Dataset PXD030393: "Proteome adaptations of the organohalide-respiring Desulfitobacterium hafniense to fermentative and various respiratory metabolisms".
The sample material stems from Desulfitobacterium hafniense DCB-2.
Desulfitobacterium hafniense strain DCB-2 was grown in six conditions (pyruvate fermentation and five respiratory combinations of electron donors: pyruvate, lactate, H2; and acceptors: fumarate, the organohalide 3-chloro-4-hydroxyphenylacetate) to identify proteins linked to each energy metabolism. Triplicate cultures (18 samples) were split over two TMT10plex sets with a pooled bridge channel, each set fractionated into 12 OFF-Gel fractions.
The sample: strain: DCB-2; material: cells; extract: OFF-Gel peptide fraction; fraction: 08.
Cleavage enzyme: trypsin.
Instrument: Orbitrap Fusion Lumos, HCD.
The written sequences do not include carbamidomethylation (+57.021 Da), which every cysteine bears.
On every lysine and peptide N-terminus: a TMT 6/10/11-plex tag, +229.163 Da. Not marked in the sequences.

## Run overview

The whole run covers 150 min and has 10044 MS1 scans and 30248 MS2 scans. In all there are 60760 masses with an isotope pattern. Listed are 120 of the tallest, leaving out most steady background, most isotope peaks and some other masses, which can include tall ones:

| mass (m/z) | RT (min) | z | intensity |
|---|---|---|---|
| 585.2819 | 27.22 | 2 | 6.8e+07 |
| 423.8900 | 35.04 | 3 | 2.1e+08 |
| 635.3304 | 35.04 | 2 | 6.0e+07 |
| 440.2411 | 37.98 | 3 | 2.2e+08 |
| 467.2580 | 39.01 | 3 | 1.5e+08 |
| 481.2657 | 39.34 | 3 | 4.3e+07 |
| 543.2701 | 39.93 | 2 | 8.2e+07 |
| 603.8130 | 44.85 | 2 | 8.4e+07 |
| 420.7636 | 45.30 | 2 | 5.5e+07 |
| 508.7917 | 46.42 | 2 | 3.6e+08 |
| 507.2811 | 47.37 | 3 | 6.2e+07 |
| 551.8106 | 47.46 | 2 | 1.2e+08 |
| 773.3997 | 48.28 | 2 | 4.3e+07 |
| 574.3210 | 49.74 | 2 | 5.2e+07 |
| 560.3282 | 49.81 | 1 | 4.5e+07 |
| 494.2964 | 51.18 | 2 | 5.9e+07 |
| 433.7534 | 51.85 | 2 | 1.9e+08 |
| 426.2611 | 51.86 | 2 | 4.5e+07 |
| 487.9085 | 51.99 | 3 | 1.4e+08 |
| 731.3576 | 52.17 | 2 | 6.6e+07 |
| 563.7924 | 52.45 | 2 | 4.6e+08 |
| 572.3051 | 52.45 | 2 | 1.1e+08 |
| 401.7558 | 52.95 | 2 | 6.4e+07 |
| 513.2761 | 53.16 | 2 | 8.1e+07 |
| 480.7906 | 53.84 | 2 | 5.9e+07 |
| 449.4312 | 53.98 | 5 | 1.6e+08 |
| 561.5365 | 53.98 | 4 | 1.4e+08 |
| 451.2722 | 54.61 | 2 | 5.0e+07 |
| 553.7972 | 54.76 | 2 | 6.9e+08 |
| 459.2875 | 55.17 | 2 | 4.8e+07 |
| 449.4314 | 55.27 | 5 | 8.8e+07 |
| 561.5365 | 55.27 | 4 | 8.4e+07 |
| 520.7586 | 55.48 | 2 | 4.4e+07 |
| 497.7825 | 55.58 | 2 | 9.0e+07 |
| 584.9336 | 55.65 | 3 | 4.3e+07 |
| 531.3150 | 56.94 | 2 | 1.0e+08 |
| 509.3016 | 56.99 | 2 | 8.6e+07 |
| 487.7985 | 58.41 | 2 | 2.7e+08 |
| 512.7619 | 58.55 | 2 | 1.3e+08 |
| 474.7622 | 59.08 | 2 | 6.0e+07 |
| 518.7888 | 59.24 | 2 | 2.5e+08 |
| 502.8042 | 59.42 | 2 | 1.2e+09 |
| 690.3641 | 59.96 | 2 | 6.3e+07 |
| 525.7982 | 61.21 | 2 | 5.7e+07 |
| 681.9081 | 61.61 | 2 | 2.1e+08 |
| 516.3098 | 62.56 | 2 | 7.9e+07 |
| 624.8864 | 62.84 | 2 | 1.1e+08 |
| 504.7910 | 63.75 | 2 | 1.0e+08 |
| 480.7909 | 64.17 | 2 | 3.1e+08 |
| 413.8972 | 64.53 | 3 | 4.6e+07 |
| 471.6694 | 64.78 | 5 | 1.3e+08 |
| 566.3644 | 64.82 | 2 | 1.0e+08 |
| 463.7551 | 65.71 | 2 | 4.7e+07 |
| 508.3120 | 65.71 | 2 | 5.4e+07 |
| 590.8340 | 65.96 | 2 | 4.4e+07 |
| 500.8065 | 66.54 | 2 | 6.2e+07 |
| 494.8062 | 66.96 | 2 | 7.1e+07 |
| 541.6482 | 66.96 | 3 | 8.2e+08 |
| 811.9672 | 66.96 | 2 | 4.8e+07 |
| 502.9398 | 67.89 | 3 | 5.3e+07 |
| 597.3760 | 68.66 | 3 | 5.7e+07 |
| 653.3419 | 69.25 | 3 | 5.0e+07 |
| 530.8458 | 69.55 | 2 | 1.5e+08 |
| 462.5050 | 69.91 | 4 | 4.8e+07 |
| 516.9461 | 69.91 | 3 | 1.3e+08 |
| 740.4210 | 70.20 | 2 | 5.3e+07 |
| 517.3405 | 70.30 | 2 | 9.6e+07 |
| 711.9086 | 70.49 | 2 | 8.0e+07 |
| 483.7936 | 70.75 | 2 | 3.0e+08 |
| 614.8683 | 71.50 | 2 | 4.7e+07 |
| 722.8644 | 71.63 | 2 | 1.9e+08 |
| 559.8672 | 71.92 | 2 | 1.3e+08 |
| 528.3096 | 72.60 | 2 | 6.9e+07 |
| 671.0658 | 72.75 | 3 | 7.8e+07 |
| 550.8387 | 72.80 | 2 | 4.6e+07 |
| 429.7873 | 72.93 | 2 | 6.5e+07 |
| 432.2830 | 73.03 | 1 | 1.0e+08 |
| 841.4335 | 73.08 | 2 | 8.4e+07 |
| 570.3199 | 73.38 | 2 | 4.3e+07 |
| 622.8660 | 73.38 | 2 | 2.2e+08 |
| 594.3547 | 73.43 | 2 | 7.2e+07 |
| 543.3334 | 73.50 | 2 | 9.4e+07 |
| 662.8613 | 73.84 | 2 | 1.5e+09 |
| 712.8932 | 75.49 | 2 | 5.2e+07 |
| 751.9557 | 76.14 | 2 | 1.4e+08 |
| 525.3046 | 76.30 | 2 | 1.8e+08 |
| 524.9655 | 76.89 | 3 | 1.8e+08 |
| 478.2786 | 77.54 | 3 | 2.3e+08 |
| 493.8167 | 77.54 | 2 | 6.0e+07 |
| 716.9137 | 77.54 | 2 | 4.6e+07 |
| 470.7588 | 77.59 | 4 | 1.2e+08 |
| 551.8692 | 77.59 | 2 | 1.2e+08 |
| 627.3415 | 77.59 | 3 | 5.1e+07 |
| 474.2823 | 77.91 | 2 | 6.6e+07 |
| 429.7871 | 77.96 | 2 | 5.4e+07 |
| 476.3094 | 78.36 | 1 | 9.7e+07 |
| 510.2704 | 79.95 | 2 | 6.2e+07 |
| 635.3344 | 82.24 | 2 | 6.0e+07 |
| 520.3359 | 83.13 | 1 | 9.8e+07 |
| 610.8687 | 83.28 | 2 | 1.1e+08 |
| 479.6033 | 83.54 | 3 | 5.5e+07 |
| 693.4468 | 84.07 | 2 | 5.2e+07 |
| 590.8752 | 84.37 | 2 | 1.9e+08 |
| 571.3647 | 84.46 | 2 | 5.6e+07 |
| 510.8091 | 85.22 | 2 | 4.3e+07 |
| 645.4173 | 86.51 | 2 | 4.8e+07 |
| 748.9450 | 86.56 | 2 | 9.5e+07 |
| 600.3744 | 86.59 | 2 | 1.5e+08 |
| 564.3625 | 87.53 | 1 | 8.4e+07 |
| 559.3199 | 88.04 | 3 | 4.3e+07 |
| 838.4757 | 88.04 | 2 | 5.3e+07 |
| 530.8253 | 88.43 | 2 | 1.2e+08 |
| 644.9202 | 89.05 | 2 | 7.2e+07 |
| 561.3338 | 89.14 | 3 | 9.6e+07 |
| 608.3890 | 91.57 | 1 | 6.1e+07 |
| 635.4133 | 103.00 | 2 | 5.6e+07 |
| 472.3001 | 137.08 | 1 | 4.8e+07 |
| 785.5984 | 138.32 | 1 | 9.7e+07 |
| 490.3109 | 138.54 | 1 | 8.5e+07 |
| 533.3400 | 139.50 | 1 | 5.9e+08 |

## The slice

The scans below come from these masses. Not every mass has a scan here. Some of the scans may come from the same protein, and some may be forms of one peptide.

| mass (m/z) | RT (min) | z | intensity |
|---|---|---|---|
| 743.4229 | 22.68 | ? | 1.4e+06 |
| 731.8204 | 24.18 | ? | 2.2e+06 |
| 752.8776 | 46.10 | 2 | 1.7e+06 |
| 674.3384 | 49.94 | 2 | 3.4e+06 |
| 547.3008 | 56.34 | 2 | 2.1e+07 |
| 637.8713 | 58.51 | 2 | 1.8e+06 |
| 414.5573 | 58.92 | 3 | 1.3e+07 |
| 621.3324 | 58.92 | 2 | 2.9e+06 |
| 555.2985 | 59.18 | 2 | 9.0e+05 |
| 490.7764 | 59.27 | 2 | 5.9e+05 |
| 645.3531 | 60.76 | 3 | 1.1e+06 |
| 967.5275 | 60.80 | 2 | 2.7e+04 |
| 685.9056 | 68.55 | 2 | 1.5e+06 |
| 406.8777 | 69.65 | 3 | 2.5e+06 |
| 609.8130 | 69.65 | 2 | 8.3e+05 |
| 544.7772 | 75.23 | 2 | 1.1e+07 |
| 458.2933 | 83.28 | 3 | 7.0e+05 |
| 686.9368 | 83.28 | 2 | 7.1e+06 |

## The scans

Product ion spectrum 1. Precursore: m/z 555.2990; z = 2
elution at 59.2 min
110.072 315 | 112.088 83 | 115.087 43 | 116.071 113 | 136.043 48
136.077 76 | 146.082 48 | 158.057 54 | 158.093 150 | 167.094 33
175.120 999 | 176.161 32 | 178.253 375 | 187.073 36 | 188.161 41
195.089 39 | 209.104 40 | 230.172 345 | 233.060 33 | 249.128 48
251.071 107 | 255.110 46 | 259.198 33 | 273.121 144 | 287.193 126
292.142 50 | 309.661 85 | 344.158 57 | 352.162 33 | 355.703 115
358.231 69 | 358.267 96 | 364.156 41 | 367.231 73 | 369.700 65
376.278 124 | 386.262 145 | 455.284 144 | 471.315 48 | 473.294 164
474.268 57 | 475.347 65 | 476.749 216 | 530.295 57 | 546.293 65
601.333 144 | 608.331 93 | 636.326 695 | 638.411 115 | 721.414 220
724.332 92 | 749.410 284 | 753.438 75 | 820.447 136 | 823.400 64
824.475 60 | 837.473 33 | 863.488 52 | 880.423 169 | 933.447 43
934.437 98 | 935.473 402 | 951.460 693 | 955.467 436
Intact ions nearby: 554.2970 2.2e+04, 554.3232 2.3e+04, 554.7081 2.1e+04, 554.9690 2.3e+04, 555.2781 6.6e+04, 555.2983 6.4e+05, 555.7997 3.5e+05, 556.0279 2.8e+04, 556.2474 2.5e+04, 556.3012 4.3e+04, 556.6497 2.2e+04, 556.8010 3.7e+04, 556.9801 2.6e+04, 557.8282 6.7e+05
Fragment matches: 175.120 (y1); 474.268 (y4); 724.332 (y6); 823.400 (y7); 287.193 (b1); 386.262 (b2); 473.294 (b3); 636.326 (b4); 749.410 (b5); 820.447 (b6); 935.473 (b7); 158.093 (y1-NH3); 273.121 (y2-NH3); 344.158 (y3-NH3); 455.284 (b3-H2O); 259.198 (a1); 358.267 (a2); 608.331 (a4); 721.414 (a5); 546.293 (parent-H2O^2+); 187.073 (int AD); 233.060 (int SM(+31.99)-H2O); 251.071 (int SM(+31.99)); 364.156 (int SM(+31.99)I); 112.088 (Imm-R-NH3); 230.172 (whole tag)
Peptide call: GVSM(+31.99)IADR
Match confidence: fairly confident
Protein: Elongation factor G (fusA, B8G1W3)

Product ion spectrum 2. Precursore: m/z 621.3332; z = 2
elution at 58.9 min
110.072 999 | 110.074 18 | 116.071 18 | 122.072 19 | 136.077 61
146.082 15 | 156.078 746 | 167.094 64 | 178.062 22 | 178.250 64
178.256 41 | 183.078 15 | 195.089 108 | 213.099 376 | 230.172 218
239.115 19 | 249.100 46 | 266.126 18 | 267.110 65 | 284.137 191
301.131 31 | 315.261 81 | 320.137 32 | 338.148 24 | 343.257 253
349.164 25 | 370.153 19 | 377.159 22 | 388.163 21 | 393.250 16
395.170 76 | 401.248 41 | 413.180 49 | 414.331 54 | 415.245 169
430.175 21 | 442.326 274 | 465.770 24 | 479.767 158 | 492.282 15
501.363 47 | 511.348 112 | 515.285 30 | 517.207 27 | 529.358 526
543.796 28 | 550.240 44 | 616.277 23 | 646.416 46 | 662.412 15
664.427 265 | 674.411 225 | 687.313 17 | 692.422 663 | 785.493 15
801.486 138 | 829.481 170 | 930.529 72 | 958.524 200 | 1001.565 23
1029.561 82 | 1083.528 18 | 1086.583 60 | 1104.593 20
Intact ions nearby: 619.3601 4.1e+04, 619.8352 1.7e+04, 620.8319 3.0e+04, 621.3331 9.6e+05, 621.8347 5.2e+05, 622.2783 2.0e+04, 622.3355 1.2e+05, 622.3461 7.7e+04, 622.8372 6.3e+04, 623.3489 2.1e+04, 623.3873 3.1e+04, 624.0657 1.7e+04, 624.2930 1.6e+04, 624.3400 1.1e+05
Fragment matches: 156.078 (y1); 213.099 (y2); 284.137 (y3); 413.180 (y4); 550.240 (y5); 343.257 (b1); 442.326 (b2); 529.358 (b3); 692.422 (b4); 829.481 (b5); 415.245 (b5^2+); 958.524 (b6); 479.767 (b6^2+); 1029.561 (b7); 515.285 (b7^2+); 1086.583 (b8); 543.796 (b8^2+); 195.089 (y2-H2O); 266.126 (y3-H2O); 395.170 (y4-H2O); 511.348 (b3-H2O); 674.411 (b4-H2O); 315.261 (a1); 414.331 (a2); 501.363 (a3); 664.427 (a4); 801.486 (a5); 930.529 (a6); 1001.565 (a7); 239.115 (int HE-CO); 249.100 (int HE-H2O); 267.110 (int HE); 301.131 (int YH); 320.137 (int HEA-H2O); 338.148 (int HEA); 370.153 (int SYH-H2O); 388.163 (int SYH); 430.175 (int YHE); 517.207 (int SYHE); 110.072 (Imm-H); 136.077 (Imm-Y); 230.172 (whole tag)
Peptide call: LVSYHEAGH
Match confidence: confident
Protein: ATP-dependent zinc metalloprotease FtsH (ftsH, B8FZD0)

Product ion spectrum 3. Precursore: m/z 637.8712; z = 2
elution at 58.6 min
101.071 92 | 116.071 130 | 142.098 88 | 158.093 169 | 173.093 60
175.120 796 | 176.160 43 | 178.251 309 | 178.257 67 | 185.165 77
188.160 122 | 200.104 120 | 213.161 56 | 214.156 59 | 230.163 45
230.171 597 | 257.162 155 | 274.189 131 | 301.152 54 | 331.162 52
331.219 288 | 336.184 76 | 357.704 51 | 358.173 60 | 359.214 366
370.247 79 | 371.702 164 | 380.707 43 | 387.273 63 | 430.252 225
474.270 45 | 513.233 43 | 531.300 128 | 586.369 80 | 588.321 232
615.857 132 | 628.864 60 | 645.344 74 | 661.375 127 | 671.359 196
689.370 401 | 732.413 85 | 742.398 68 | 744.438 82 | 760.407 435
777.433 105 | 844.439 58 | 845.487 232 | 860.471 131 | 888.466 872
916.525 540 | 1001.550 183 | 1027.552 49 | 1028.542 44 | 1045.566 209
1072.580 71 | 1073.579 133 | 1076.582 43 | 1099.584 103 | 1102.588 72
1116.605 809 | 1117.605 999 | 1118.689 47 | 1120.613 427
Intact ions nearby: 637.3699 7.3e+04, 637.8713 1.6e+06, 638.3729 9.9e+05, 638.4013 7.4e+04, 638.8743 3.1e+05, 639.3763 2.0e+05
Fragment matches: 175.120 (y1); 274.189 (y2); 387.273 (y3); 586.369 (y5); 744.438 (y7); 845.487 (y8); 916.525 (y9); 359.214 (b1); 430.252 (b2); 531.300 (b3); 588.321 (b4); 689.370 (b5); 760.407 (b6); 888.466 (b7); 1001.550 (b8); 158.093 (y1-NH3); 257.162 (y2-NH3); 370.247 (y3-NH3); 671.359 (b5-H2O); 742.398 (b6-H2O); 331.219 (a1); 661.375 (a5); 732.413 (a6); 860.471 (a7); 628.864 (parent-H2O^2+); 173.093 (int AT); 185.165 (int IV-CO); 200.104 (int AQ); 213.161 (int IV); 301.152 (int TAQ); 331.162 (int ATGT); 358.173 (int GTAQ); 101.071 (Imm-Q); 230.171 (whole tag)
Peptide call: EATGTAQIVR
Match confidence: confident
Protein: Elongation factor G (fusA, B8G1W3)

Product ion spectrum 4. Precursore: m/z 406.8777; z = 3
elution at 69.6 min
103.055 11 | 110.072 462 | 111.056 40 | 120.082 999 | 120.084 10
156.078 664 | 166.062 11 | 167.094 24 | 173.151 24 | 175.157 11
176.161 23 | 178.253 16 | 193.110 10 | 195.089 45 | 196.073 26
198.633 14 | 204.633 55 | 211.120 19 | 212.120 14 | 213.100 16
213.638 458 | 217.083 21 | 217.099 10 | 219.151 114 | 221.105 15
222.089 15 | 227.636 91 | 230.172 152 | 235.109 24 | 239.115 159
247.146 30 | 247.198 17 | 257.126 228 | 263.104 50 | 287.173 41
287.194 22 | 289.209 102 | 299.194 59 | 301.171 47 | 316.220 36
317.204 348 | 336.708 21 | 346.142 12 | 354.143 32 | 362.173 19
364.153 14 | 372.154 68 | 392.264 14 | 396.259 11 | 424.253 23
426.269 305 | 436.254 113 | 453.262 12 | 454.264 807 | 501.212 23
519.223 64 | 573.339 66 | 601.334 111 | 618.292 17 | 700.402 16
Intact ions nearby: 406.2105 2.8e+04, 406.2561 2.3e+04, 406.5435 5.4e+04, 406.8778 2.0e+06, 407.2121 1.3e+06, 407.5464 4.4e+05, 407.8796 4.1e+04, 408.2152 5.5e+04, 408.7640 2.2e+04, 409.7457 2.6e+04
Fragment matches: 156.078 (y1); 257.126 (y2); 372.154 (y3); 519.223 (y4); 618.292 (y5); 317.204 (b1); 454.264 (b2); 227.636 (b2^2+); 601.334 (b3); 301.171 (b3^2+); 700.402 (b4); 239.115 (y2-H2O); 354.143 (y3-H2O); 501.212 (y4-H2O); 436.254 (b2-H2O); 289.209 (a1); 426.269 (a2); 573.339 (a3); 217.083 (int DT); 219.151 (int FV-CO); 235.109 (int FD-CO); 247.146 (int FV); 263.104 (int FD); 346.142 (int FDT-H2O); 362.173 (int VFD); 364.153 (int FDT); 110.072 (Imm-H); 120.082 (Imm-F); 230.172 (whole tag)
Peptide call: SHFVFDTH
Match confidence: confident
Protein: Anti-sigma factor antagonist (Dhaf_4431, B8FVN4)

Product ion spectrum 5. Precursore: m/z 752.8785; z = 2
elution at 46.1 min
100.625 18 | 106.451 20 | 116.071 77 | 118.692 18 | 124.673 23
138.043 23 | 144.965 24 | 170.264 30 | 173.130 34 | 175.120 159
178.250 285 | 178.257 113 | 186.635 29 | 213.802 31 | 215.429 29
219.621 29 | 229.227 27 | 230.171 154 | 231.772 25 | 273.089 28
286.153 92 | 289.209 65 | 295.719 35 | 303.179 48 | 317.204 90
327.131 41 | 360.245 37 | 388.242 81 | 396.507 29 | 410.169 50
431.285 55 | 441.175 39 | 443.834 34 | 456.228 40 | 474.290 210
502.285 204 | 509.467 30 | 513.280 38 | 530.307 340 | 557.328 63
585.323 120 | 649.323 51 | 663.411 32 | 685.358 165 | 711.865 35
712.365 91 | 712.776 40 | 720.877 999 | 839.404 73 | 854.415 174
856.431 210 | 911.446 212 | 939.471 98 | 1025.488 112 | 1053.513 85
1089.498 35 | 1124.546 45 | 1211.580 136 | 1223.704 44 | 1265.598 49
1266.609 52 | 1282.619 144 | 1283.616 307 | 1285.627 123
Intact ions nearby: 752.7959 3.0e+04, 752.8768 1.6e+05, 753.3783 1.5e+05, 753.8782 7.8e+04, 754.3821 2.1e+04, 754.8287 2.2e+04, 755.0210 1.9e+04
Fragment matches: 175.120 (y1); 303.179 (y2); 530.307 (y4); 856.431 (y7); 317.204 (b1); 388.242 (b2); 502.285 (b3); 649.323 (b4); 1089.498 (b8); 286.153 (y2-NH3); 513.280 (y4-NH3); 839.404 (y7-NH3); 939.471 (y8-CH4SO); 1053.513 (y9-CH4SO); 1124.546 (y10-CH4SO); 585.323 (b4-CH4SO); 911.446 (b7-CH4SO); 1025.488 (b8-CH4SO); 289.209 (a1); 360.245 (a2); 474.290 (a3); 720.877 (parent-CH4SO^2+); 327.131 (int PND); 441.175 (int PNDN); 230.171 (whole tag)
Peptide call: SANM(+15.99)PNDNIQR
Match confidence: confident
Protein: Probable transcriptional regulatory protein Dhaf_3629 (Dhaf_3629, B8FQV9)

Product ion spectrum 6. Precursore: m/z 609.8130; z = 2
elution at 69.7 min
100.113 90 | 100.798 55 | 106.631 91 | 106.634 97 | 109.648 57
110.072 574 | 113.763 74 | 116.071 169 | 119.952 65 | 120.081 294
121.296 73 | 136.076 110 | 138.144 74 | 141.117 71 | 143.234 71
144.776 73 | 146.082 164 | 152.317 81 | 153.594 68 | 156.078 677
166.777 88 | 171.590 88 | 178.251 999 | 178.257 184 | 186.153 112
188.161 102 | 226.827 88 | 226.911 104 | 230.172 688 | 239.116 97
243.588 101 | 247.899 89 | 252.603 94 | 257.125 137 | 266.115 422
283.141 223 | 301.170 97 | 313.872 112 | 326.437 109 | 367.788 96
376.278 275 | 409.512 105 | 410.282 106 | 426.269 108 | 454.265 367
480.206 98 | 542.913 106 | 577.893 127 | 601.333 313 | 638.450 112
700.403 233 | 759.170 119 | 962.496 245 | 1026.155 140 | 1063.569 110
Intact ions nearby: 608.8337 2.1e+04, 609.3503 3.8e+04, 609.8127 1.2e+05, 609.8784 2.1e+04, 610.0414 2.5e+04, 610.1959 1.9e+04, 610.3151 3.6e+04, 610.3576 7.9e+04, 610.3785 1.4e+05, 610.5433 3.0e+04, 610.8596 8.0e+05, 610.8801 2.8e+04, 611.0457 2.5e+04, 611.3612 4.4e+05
Same neutral mass as scan 4, in a different charge state and at about the same time. The peaks in common include scan 4's b2, b3, b4, y1 and y2.
Fragment matches: 156.078 (y1); 257.125 (y2); 454.265 (b2); 601.333 (b3); 700.403 (b4); 962.496 (b6); 239.116 (y2-H2O); 426.269 (a2); 110.072 (Imm-H); 120.081 (Imm-F); 230.172 (whole tag)
Peptide call: SHFVFDTH
Match confidence: confident
Protein: Anti-sigma factor antagonist (Dhaf_4431, B8FVN4)

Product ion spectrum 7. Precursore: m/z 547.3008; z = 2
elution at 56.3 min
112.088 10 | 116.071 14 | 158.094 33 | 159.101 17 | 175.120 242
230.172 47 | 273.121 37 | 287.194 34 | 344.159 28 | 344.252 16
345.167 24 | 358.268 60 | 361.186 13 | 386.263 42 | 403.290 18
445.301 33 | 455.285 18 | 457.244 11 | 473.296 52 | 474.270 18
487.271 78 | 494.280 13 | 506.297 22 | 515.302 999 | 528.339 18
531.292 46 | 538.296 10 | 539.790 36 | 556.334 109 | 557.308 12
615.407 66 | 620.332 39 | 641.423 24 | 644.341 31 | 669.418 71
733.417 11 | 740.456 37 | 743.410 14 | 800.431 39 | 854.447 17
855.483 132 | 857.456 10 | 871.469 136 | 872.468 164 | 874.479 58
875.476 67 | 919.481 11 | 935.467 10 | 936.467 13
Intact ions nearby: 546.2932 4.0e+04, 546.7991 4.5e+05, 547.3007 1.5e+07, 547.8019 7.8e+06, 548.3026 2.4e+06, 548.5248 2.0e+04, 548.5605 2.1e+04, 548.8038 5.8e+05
Against scan 1, this peptide measures about 16.00 Da lighter. Recurring here: scan 1's b1, b2, b3, y1 and y4. Moved by the same mass: that scan's b4 to 620.332, b5 to 733.417, b7 to 919.481.
Fragment matches: 175.120 (y1); 361.186 (y3); 474.270 (y4); 287.194 (b1); 386.263 (b2); 473.296 (b3); 620.332 (b4); 733.417 (b5); 919.481 (b7); 158.094 (y1-NH3); 273.121 (y2-NH3); 344.159 (y3-NH3); 457.244 (y4-NH3); 557.308 (y5-CH4SO); 644.341 (y6-CH4SO); 743.410 (y7-CH4SO); 455.285 (b3-H2O); 556.334 (b4-CH4SO); 669.418 (b5-CH4SO); 740.456 (b6-CH4SO); 855.483 (b7-CH4SO); 358.268 (a2); 445.301 (a3); 515.302 (parent-CH4SO^2+); 538.296 (parent-H2O^2+); 112.088 (Imm-R-NH3); 230.172 (whole tag)
Peptide call: GVSM(+15.99)IADR
Match confidence: confident
Protein: Elongation factor G (fusA, B8G1W3)

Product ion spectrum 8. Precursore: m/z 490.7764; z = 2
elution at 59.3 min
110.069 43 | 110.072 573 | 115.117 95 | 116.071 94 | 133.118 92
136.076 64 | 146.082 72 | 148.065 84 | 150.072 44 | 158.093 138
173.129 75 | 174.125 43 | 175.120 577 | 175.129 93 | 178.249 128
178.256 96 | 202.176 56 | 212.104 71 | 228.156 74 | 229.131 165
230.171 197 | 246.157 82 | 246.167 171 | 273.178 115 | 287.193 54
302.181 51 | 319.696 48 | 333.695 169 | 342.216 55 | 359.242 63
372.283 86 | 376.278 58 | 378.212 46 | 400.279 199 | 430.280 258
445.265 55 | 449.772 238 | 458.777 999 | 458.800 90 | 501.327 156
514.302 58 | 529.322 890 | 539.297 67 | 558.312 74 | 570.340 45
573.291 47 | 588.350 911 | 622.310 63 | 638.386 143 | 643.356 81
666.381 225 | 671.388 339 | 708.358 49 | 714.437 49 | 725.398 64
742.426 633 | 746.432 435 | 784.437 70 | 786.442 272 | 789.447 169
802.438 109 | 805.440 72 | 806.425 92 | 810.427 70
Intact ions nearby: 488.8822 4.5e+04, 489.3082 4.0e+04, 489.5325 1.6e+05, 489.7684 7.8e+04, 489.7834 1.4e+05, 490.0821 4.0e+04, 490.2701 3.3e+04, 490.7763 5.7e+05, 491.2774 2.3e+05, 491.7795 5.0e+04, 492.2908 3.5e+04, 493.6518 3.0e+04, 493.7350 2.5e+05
Fragment matches: 175.120 (y1); 246.157 (y2); 359.242 (y3); 430.280 (y4); 588.350 (y6); 622.310 (b4); 806.425 (b6); 158.093 (y1-NH3); 229.131 (y2-NH3); 342.216 (y3-NH3); 514.302 (y5-NH3); 570.340 (y6-H2O); 230.171 (whole tag)
Peptide call: M(+31.99)GTALAR
Match confidence: fairly confident
Protein: Elongation factor G (fusA, B8G1W3)

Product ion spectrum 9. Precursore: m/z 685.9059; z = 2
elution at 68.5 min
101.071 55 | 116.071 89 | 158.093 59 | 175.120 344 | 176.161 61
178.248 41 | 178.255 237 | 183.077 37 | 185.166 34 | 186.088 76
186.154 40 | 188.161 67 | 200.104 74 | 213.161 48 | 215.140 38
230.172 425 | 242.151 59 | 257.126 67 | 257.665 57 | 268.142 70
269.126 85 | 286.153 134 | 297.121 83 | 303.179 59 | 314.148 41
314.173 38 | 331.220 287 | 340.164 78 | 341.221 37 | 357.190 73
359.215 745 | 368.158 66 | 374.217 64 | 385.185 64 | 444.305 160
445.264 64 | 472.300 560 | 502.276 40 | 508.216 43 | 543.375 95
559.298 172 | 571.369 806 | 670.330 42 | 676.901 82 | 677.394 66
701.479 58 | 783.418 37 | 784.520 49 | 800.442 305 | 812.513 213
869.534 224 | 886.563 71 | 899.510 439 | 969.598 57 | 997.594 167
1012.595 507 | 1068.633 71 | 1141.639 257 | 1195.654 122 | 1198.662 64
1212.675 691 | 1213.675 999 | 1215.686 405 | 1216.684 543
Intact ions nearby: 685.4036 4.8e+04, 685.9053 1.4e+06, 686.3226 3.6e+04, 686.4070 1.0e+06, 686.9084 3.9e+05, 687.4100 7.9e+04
Fragment matches: 175.120 (y1); 303.179 (y2); 374.217 (y3); 502.276 (y4); 559.298 (y5); 800.442 (y7); 899.510 (y8); 1012.595 (y9); 359.215 (b1); 472.300 (b2); 571.369 (b3); 812.513 (b5); 869.534 (b6); 997.594 (b7); 1068.633 (b8); 158.093 (y1-NH3); 286.153 (y2-NH3); 357.190 (y3-NH3); 670.330 (y6-NH3); 783.418 (y7-NH3); 331.220 (a1); 444.305 (a2); 543.375 (a3); 784.520 (a5); 969.598 (a7); 676.901 (parent-H2O^2+); 677.394 (parent-NH3^2+); 185.166 (int IV-CO); 186.088 (int QG); 200.104 (int QA); 213.161 (int IV); 242.151 (int LQ); 257.126 (int GQA); 314.148 (int QGQ); 341.221 (int VLQ); 385.185 (int QGQA); 101.071 (Imm-Q); 230.172 (whole tag)
Peptide call: EIVLQGQAQR
Match confidence: confident
Protein: Ribonuclease, Rne/Rng family (Dhaf_4339, B8FUS4)

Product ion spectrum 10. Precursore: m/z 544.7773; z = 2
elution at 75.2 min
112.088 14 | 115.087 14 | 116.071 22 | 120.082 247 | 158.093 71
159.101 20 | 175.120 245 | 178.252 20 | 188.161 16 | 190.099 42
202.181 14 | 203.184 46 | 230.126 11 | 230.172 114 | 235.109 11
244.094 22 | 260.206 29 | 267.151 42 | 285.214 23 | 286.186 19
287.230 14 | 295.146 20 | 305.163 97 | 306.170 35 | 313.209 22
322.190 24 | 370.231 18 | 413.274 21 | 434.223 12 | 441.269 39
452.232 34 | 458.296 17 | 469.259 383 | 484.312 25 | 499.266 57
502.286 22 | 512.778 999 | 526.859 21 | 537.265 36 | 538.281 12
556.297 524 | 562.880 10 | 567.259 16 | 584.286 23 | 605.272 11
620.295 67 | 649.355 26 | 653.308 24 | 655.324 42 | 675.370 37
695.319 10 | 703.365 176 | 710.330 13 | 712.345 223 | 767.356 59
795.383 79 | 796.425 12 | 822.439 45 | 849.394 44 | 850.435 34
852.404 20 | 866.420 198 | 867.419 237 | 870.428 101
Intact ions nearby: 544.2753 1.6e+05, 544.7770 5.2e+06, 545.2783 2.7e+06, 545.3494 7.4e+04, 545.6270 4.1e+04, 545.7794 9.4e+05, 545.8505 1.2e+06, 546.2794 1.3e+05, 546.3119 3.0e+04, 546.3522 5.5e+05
Fragment matches: 175.120 (y1); 322.190 (y2); 469.259 (y3); 584.286 (y4); 655.324 (y5); 712.345 (y6); 620.295 (b4); 158.093 (y1-NH3); 305.163 (y2-NH3); 452.232 (y3-NH3); 567.259 (y4-NH3); 695.319 (y6-NH3); 370.231 (b2-CH4SO); 441.269 (b3-CH4SO); 556.297 (b4-CH4SO); 703.365 (b5-CH4SO); 850.435 (b6-CH4SO); 512.778 (parent-CH4SO^2+); 244.094 (int GAD); 112.088 (Imm-R-NH3); 120.082 (Imm-F); 230.172 (whole tag)
Peptide call: M(+15.99)GADFFR
Match confidence: confident
Protein: Elongation factor G (fusA, B8G1W3)

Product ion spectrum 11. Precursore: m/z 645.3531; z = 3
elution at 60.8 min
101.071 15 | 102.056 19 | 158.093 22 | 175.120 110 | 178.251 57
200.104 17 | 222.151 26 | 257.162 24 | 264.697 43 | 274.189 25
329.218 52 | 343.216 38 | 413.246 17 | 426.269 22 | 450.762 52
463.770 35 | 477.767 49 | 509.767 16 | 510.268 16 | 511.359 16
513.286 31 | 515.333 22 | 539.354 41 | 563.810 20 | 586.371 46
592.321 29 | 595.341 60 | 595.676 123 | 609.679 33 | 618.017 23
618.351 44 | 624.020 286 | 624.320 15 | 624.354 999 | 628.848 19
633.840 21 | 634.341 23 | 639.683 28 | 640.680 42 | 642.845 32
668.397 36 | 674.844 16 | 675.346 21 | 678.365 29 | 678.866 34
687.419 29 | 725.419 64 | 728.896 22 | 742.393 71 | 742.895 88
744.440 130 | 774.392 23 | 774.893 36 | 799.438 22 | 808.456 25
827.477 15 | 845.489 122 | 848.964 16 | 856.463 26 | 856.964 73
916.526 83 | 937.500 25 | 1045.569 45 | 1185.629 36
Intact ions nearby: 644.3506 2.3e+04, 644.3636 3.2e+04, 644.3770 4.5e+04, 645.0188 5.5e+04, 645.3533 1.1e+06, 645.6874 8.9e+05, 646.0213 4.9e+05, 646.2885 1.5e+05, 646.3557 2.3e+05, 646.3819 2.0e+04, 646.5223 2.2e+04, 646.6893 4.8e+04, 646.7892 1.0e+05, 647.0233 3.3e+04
Compared with scan 3, this peptide measures about 659.31 Da heavier. Shared peaks include that scan's y1, y2, y5, y7, y8 and y9.
Fragment matches: 175.120 (y1); 274.189 (y2); 515.333 (y4); 586.371 (y5); 687.419 (y6); 744.440 (y7); 845.489 (y8); 916.526 (y9); 1045.569 (y10); 222.151 (b2^2+); 343.216 (b4^2+); 509.767 (b7^2+); 624.320 (b10^2+); 674.844 (b11^2+); 774.392 (b13^2+); 158.093 (y1-NH3); 257.162 (y2-NH3); 827.477 (y8-H2O); 1185.629 (y12-CH4SO); 426.269 (b2-NH3); 539.354 (b3-NH3); 668.397 (b4-NH3); 725.419 (b5-NH3); 624.020 (parent-CH4SO^3+); 639.683 (parent-NH3^3+); 101.071 (Imm-Q); 102.056 (Imm-E); 510.268 (b7^2+ M+1); 675.346 (b11^2+ M+1); 774.893 (b13^2+ M+1)
Peptide call: GRIEGM(+15.99)EATGTAQIVR
Match confidence: confident
Protein: Elongation factor G (fusA, B8G1W3)

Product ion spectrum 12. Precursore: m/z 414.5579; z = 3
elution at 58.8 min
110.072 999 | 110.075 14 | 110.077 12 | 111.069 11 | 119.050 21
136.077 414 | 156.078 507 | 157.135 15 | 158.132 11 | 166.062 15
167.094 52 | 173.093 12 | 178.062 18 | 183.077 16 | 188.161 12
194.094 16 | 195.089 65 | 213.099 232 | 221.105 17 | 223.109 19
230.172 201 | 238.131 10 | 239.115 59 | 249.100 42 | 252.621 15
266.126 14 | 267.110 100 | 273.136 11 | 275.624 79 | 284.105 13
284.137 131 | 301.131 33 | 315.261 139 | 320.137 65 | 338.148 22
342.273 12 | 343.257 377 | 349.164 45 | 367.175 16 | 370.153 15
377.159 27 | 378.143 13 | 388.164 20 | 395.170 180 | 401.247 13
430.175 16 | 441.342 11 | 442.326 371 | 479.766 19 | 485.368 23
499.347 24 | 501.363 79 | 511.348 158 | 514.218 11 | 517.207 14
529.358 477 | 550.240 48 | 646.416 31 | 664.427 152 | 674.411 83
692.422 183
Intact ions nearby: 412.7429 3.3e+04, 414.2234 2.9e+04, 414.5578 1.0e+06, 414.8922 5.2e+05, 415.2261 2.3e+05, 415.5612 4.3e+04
The same neutral mass as scan 2, in a different charge state and at about the same time. Recurring here: that scan's b2, b3, b4, b6^2+, y1, y2, y3 and y5.
Fragment matches: 156.078 (y1); 213.099 (y2); 284.137 (y3); 550.240 (y5); 275.624 (y5^2+); 343.257 (b1); 442.326 (b2); 529.358 (b3); 692.422 (b4); 479.766 (b6^2+); 195.089 (y2-H2O); 266.126 (y3-H2O); 395.170 (y4-H2O); 511.348 (b3-H2O); 674.411 (b4-H2O); 315.261 (a1); 501.363 (a3); 664.427 (a4); 239.115 (int HE-CO); 249.100 (int HE-H2O); 267.110 (int HE); 273.136 (int YH-CO); 301.131 (int YH); 320.137 (int HEA-H2O); 338.148 (int HEA); 370.153 (int SYH-H2O); 388.164 (int SYH); 430.175 (int YHE); 517.207 (int SYHE); 110.072 (Imm-H); 136.077 (Imm-Y); 230.172 (whole tag)
Peptide call: LVSYHEAGH
Match confidence: confident
Protein: ATP-dependent zinc metalloprotease FtsH (ftsH, B8FZD0)

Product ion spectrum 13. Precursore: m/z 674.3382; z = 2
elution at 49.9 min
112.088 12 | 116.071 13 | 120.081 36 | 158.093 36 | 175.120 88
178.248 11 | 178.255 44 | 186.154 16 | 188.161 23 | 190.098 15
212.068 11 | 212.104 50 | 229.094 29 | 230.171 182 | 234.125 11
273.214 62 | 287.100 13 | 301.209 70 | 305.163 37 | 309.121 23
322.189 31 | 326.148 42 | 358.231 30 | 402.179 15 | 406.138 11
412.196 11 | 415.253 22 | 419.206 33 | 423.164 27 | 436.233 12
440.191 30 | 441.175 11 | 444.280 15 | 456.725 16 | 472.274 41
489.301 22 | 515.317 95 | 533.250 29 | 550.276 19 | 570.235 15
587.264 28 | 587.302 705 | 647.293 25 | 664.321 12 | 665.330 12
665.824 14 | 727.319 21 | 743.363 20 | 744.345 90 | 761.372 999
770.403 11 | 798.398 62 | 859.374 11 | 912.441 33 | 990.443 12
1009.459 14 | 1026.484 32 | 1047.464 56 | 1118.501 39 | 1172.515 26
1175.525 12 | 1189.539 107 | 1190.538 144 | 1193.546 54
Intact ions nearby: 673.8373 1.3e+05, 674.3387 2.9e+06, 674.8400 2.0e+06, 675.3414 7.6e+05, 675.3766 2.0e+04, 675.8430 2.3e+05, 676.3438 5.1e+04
Fragment matches: 175.120 (y1); 322.189 (y2); 436.233 (y3); 550.276 (y4); 664.321 (y5); 761.372 (y6); 990.443 (y9); 1047.464 (y10); 301.209 (b1); 358.231 (b2); 415.253 (b3); 472.274 (b4); 587.302 (b5); 798.398 (b7); 912.441 (b8); 1026.484 (b9); 158.093 (y1-NH3); 305.163 (y2-NH3); 419.206 (y3-NH3); 533.250 (y4-NH3); 647.293 (y5-NH3); 744.345 (y6-NH3); 859.374 (y7-NH3); 1009.459 (b9-NH3); 273.214 (a1); 444.280 (a4); 770.403 (a7); 665.330 (parent-H2O^2+); 665.824 (parent-NH3^2+); 212.104 (int PN); 229.094 (int NN); 287.100 (int GGGD); 326.148 (int PNN); 440.191 (int PNNN); 441.175 (int DPNN); 587.264 (int PNNNF); 112.088 (Imm-R-NH3); 120.081 (Imm-F); 230.171 (whole tag)
Peptide call: AGGGDPNNNFR
Match confidence: confident
Protein: Probable transcriptional regulatory protein Dhaf_3629 (Dhaf_3629, B8FQV9)

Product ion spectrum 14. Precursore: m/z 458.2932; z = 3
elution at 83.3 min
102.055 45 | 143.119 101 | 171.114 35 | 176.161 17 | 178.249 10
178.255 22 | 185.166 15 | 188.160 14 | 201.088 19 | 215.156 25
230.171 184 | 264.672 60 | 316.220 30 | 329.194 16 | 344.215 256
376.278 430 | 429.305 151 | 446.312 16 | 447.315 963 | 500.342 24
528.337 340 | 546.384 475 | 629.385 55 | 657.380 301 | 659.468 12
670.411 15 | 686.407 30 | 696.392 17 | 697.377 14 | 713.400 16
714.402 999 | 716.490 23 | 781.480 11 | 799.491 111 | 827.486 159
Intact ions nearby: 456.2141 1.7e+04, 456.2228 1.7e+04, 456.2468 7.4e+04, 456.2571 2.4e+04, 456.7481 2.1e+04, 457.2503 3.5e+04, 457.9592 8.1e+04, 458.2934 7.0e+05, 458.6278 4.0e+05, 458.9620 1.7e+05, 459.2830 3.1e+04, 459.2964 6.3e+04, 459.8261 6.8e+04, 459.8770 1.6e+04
Fragment matches: 376.278 (y1); 447.315 (y2); 546.384 (y3); 659.468 (y4); 716.490 (y5); 344.215 (b1); 528.337 (b3); 657.380 (b4); 714.402 (b5); 827.486 (b6); 696.392 (b5-H2O); 697.377 (b5-NH3); 316.220 (a1); 429.305 (a2); 500.342 (a3); 629.385 (a4); 686.407 (a5); 799.491 (a6); 143.119 (int GI-CO); 171.114 (int GI); 201.088 (int AE); 102.055 (Imm-E); 230.171 (whole tag)
Peptide call: NIAEGIVAK
Match confidence: confident
Protein: Elongation factor G (fusA, B8G1W3)

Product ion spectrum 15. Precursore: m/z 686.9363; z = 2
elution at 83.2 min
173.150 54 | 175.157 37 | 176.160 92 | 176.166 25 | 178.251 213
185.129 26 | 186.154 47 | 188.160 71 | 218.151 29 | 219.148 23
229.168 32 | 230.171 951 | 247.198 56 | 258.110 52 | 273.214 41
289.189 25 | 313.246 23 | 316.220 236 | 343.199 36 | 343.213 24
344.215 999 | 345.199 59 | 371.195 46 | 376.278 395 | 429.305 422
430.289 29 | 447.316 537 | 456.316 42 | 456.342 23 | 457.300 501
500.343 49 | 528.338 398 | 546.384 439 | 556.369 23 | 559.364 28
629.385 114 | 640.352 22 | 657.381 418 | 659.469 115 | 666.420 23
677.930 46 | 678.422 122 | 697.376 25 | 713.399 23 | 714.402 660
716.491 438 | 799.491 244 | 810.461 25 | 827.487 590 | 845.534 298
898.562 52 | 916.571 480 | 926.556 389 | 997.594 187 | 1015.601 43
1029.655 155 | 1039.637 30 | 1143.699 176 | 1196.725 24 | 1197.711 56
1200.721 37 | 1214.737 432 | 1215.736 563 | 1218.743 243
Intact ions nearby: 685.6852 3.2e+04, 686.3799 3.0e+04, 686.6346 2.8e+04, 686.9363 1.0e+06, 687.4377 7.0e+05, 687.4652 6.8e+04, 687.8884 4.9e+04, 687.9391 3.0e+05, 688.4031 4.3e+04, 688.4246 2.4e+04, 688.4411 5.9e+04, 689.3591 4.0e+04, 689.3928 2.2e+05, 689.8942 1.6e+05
Same neutral mass as scan 14, at another charge and at about the same time. Recurring here: that scan's b4, b5, b6, y1, y2, y3, y4 and y5.
Fragment matches: 376.278 (y1); 447.316 (y2); 546.384 (y3); 659.469 (y4); 716.491 (y5); 845.534 (y6); 916.571 (y7); 1029.655 (y8); 344.215 (b1); 457.300 (b2); 528.338 (b3); 657.381 (b4); 714.402 (b5); 827.487 (b6); 926.556 (b7); 997.594 (b8); 430.289 (y2-NH3); 898.562 (y7-H2O); 640.352 (b4-NH3); 697.376 (b5-NH3); 810.461 (b6-NH3); 316.220 (a1); 429.305 (a2); 500.343 (a3); 629.385 (a4); 799.491 (a6); 677.930 (parent-H2O^2+); 678.422 (parent-NH3^2+); 185.129 (int IA); 258.110 (int AEG); 371.195 (int IAEG); 230.171 (whole tag)
Peptide call: NIAEGIVAK
Match confidence: confident
Protein: Elongation factor G (fusA, B8G1W3)

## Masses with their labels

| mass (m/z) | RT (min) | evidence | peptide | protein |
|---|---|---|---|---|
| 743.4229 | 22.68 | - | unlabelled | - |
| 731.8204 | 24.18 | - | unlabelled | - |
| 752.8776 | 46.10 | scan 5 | SANM(+15.99)PNDNIQR | Dhaf_3629 |
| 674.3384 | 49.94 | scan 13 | AGGGDPNNNFR | Dhaf_3629 |
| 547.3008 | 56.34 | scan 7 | GVSM(+15.99)IADR | fusA |
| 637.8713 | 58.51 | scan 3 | EATGTAQIVR | fusA |
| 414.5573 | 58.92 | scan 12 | LVSYHEAGH | ftsH |
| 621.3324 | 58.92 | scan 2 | LVSYHEAGH | ftsH |
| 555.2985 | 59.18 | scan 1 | GVSM(+31.99)IADR | fusA |
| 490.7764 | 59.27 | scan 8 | M(+31.99)GTALAR | fusA |
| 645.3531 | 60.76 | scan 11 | GRIEGM(+15.99)EATGTAQIVR | fusA |
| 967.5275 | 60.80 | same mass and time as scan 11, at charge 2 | GRIEGM(+15.99)EATGTAQIVR | fusA |
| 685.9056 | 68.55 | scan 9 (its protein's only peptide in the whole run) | EIVLQGQAQR | Ribonuclease, Rne/Rng family (B8FUS4) (rests on one peptide) |
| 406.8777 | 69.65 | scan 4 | SHFVFDTH | Anti-sigma factor antagonist (B8FVN4) |
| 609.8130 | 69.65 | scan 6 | SHFVFDTH | Anti-sigma factor antagonist (B8FVN4) |
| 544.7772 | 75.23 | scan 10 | M(+15.99)GADFFR | fusA |
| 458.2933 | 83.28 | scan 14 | NIAEGIVAK | fusA |
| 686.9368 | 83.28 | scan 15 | NIAEGIVAK | fusA |

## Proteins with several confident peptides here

- Scans 1, 3, 7, 8, 10, 11, 14 and 15: 6 peptides of Elongation factor G (fusA, B8G1W3). These scans cover residues 140-154, 422-428, 627-642 and 680-688 of its 692 residues.
- Scans 5 and 13: 2 peptides of Probable transcriptional regulatory protein Dhaf_3629 (Dhaf_3629, B8FQV9). These scans cover residues 38-48 and 58-68 of its 252 residues.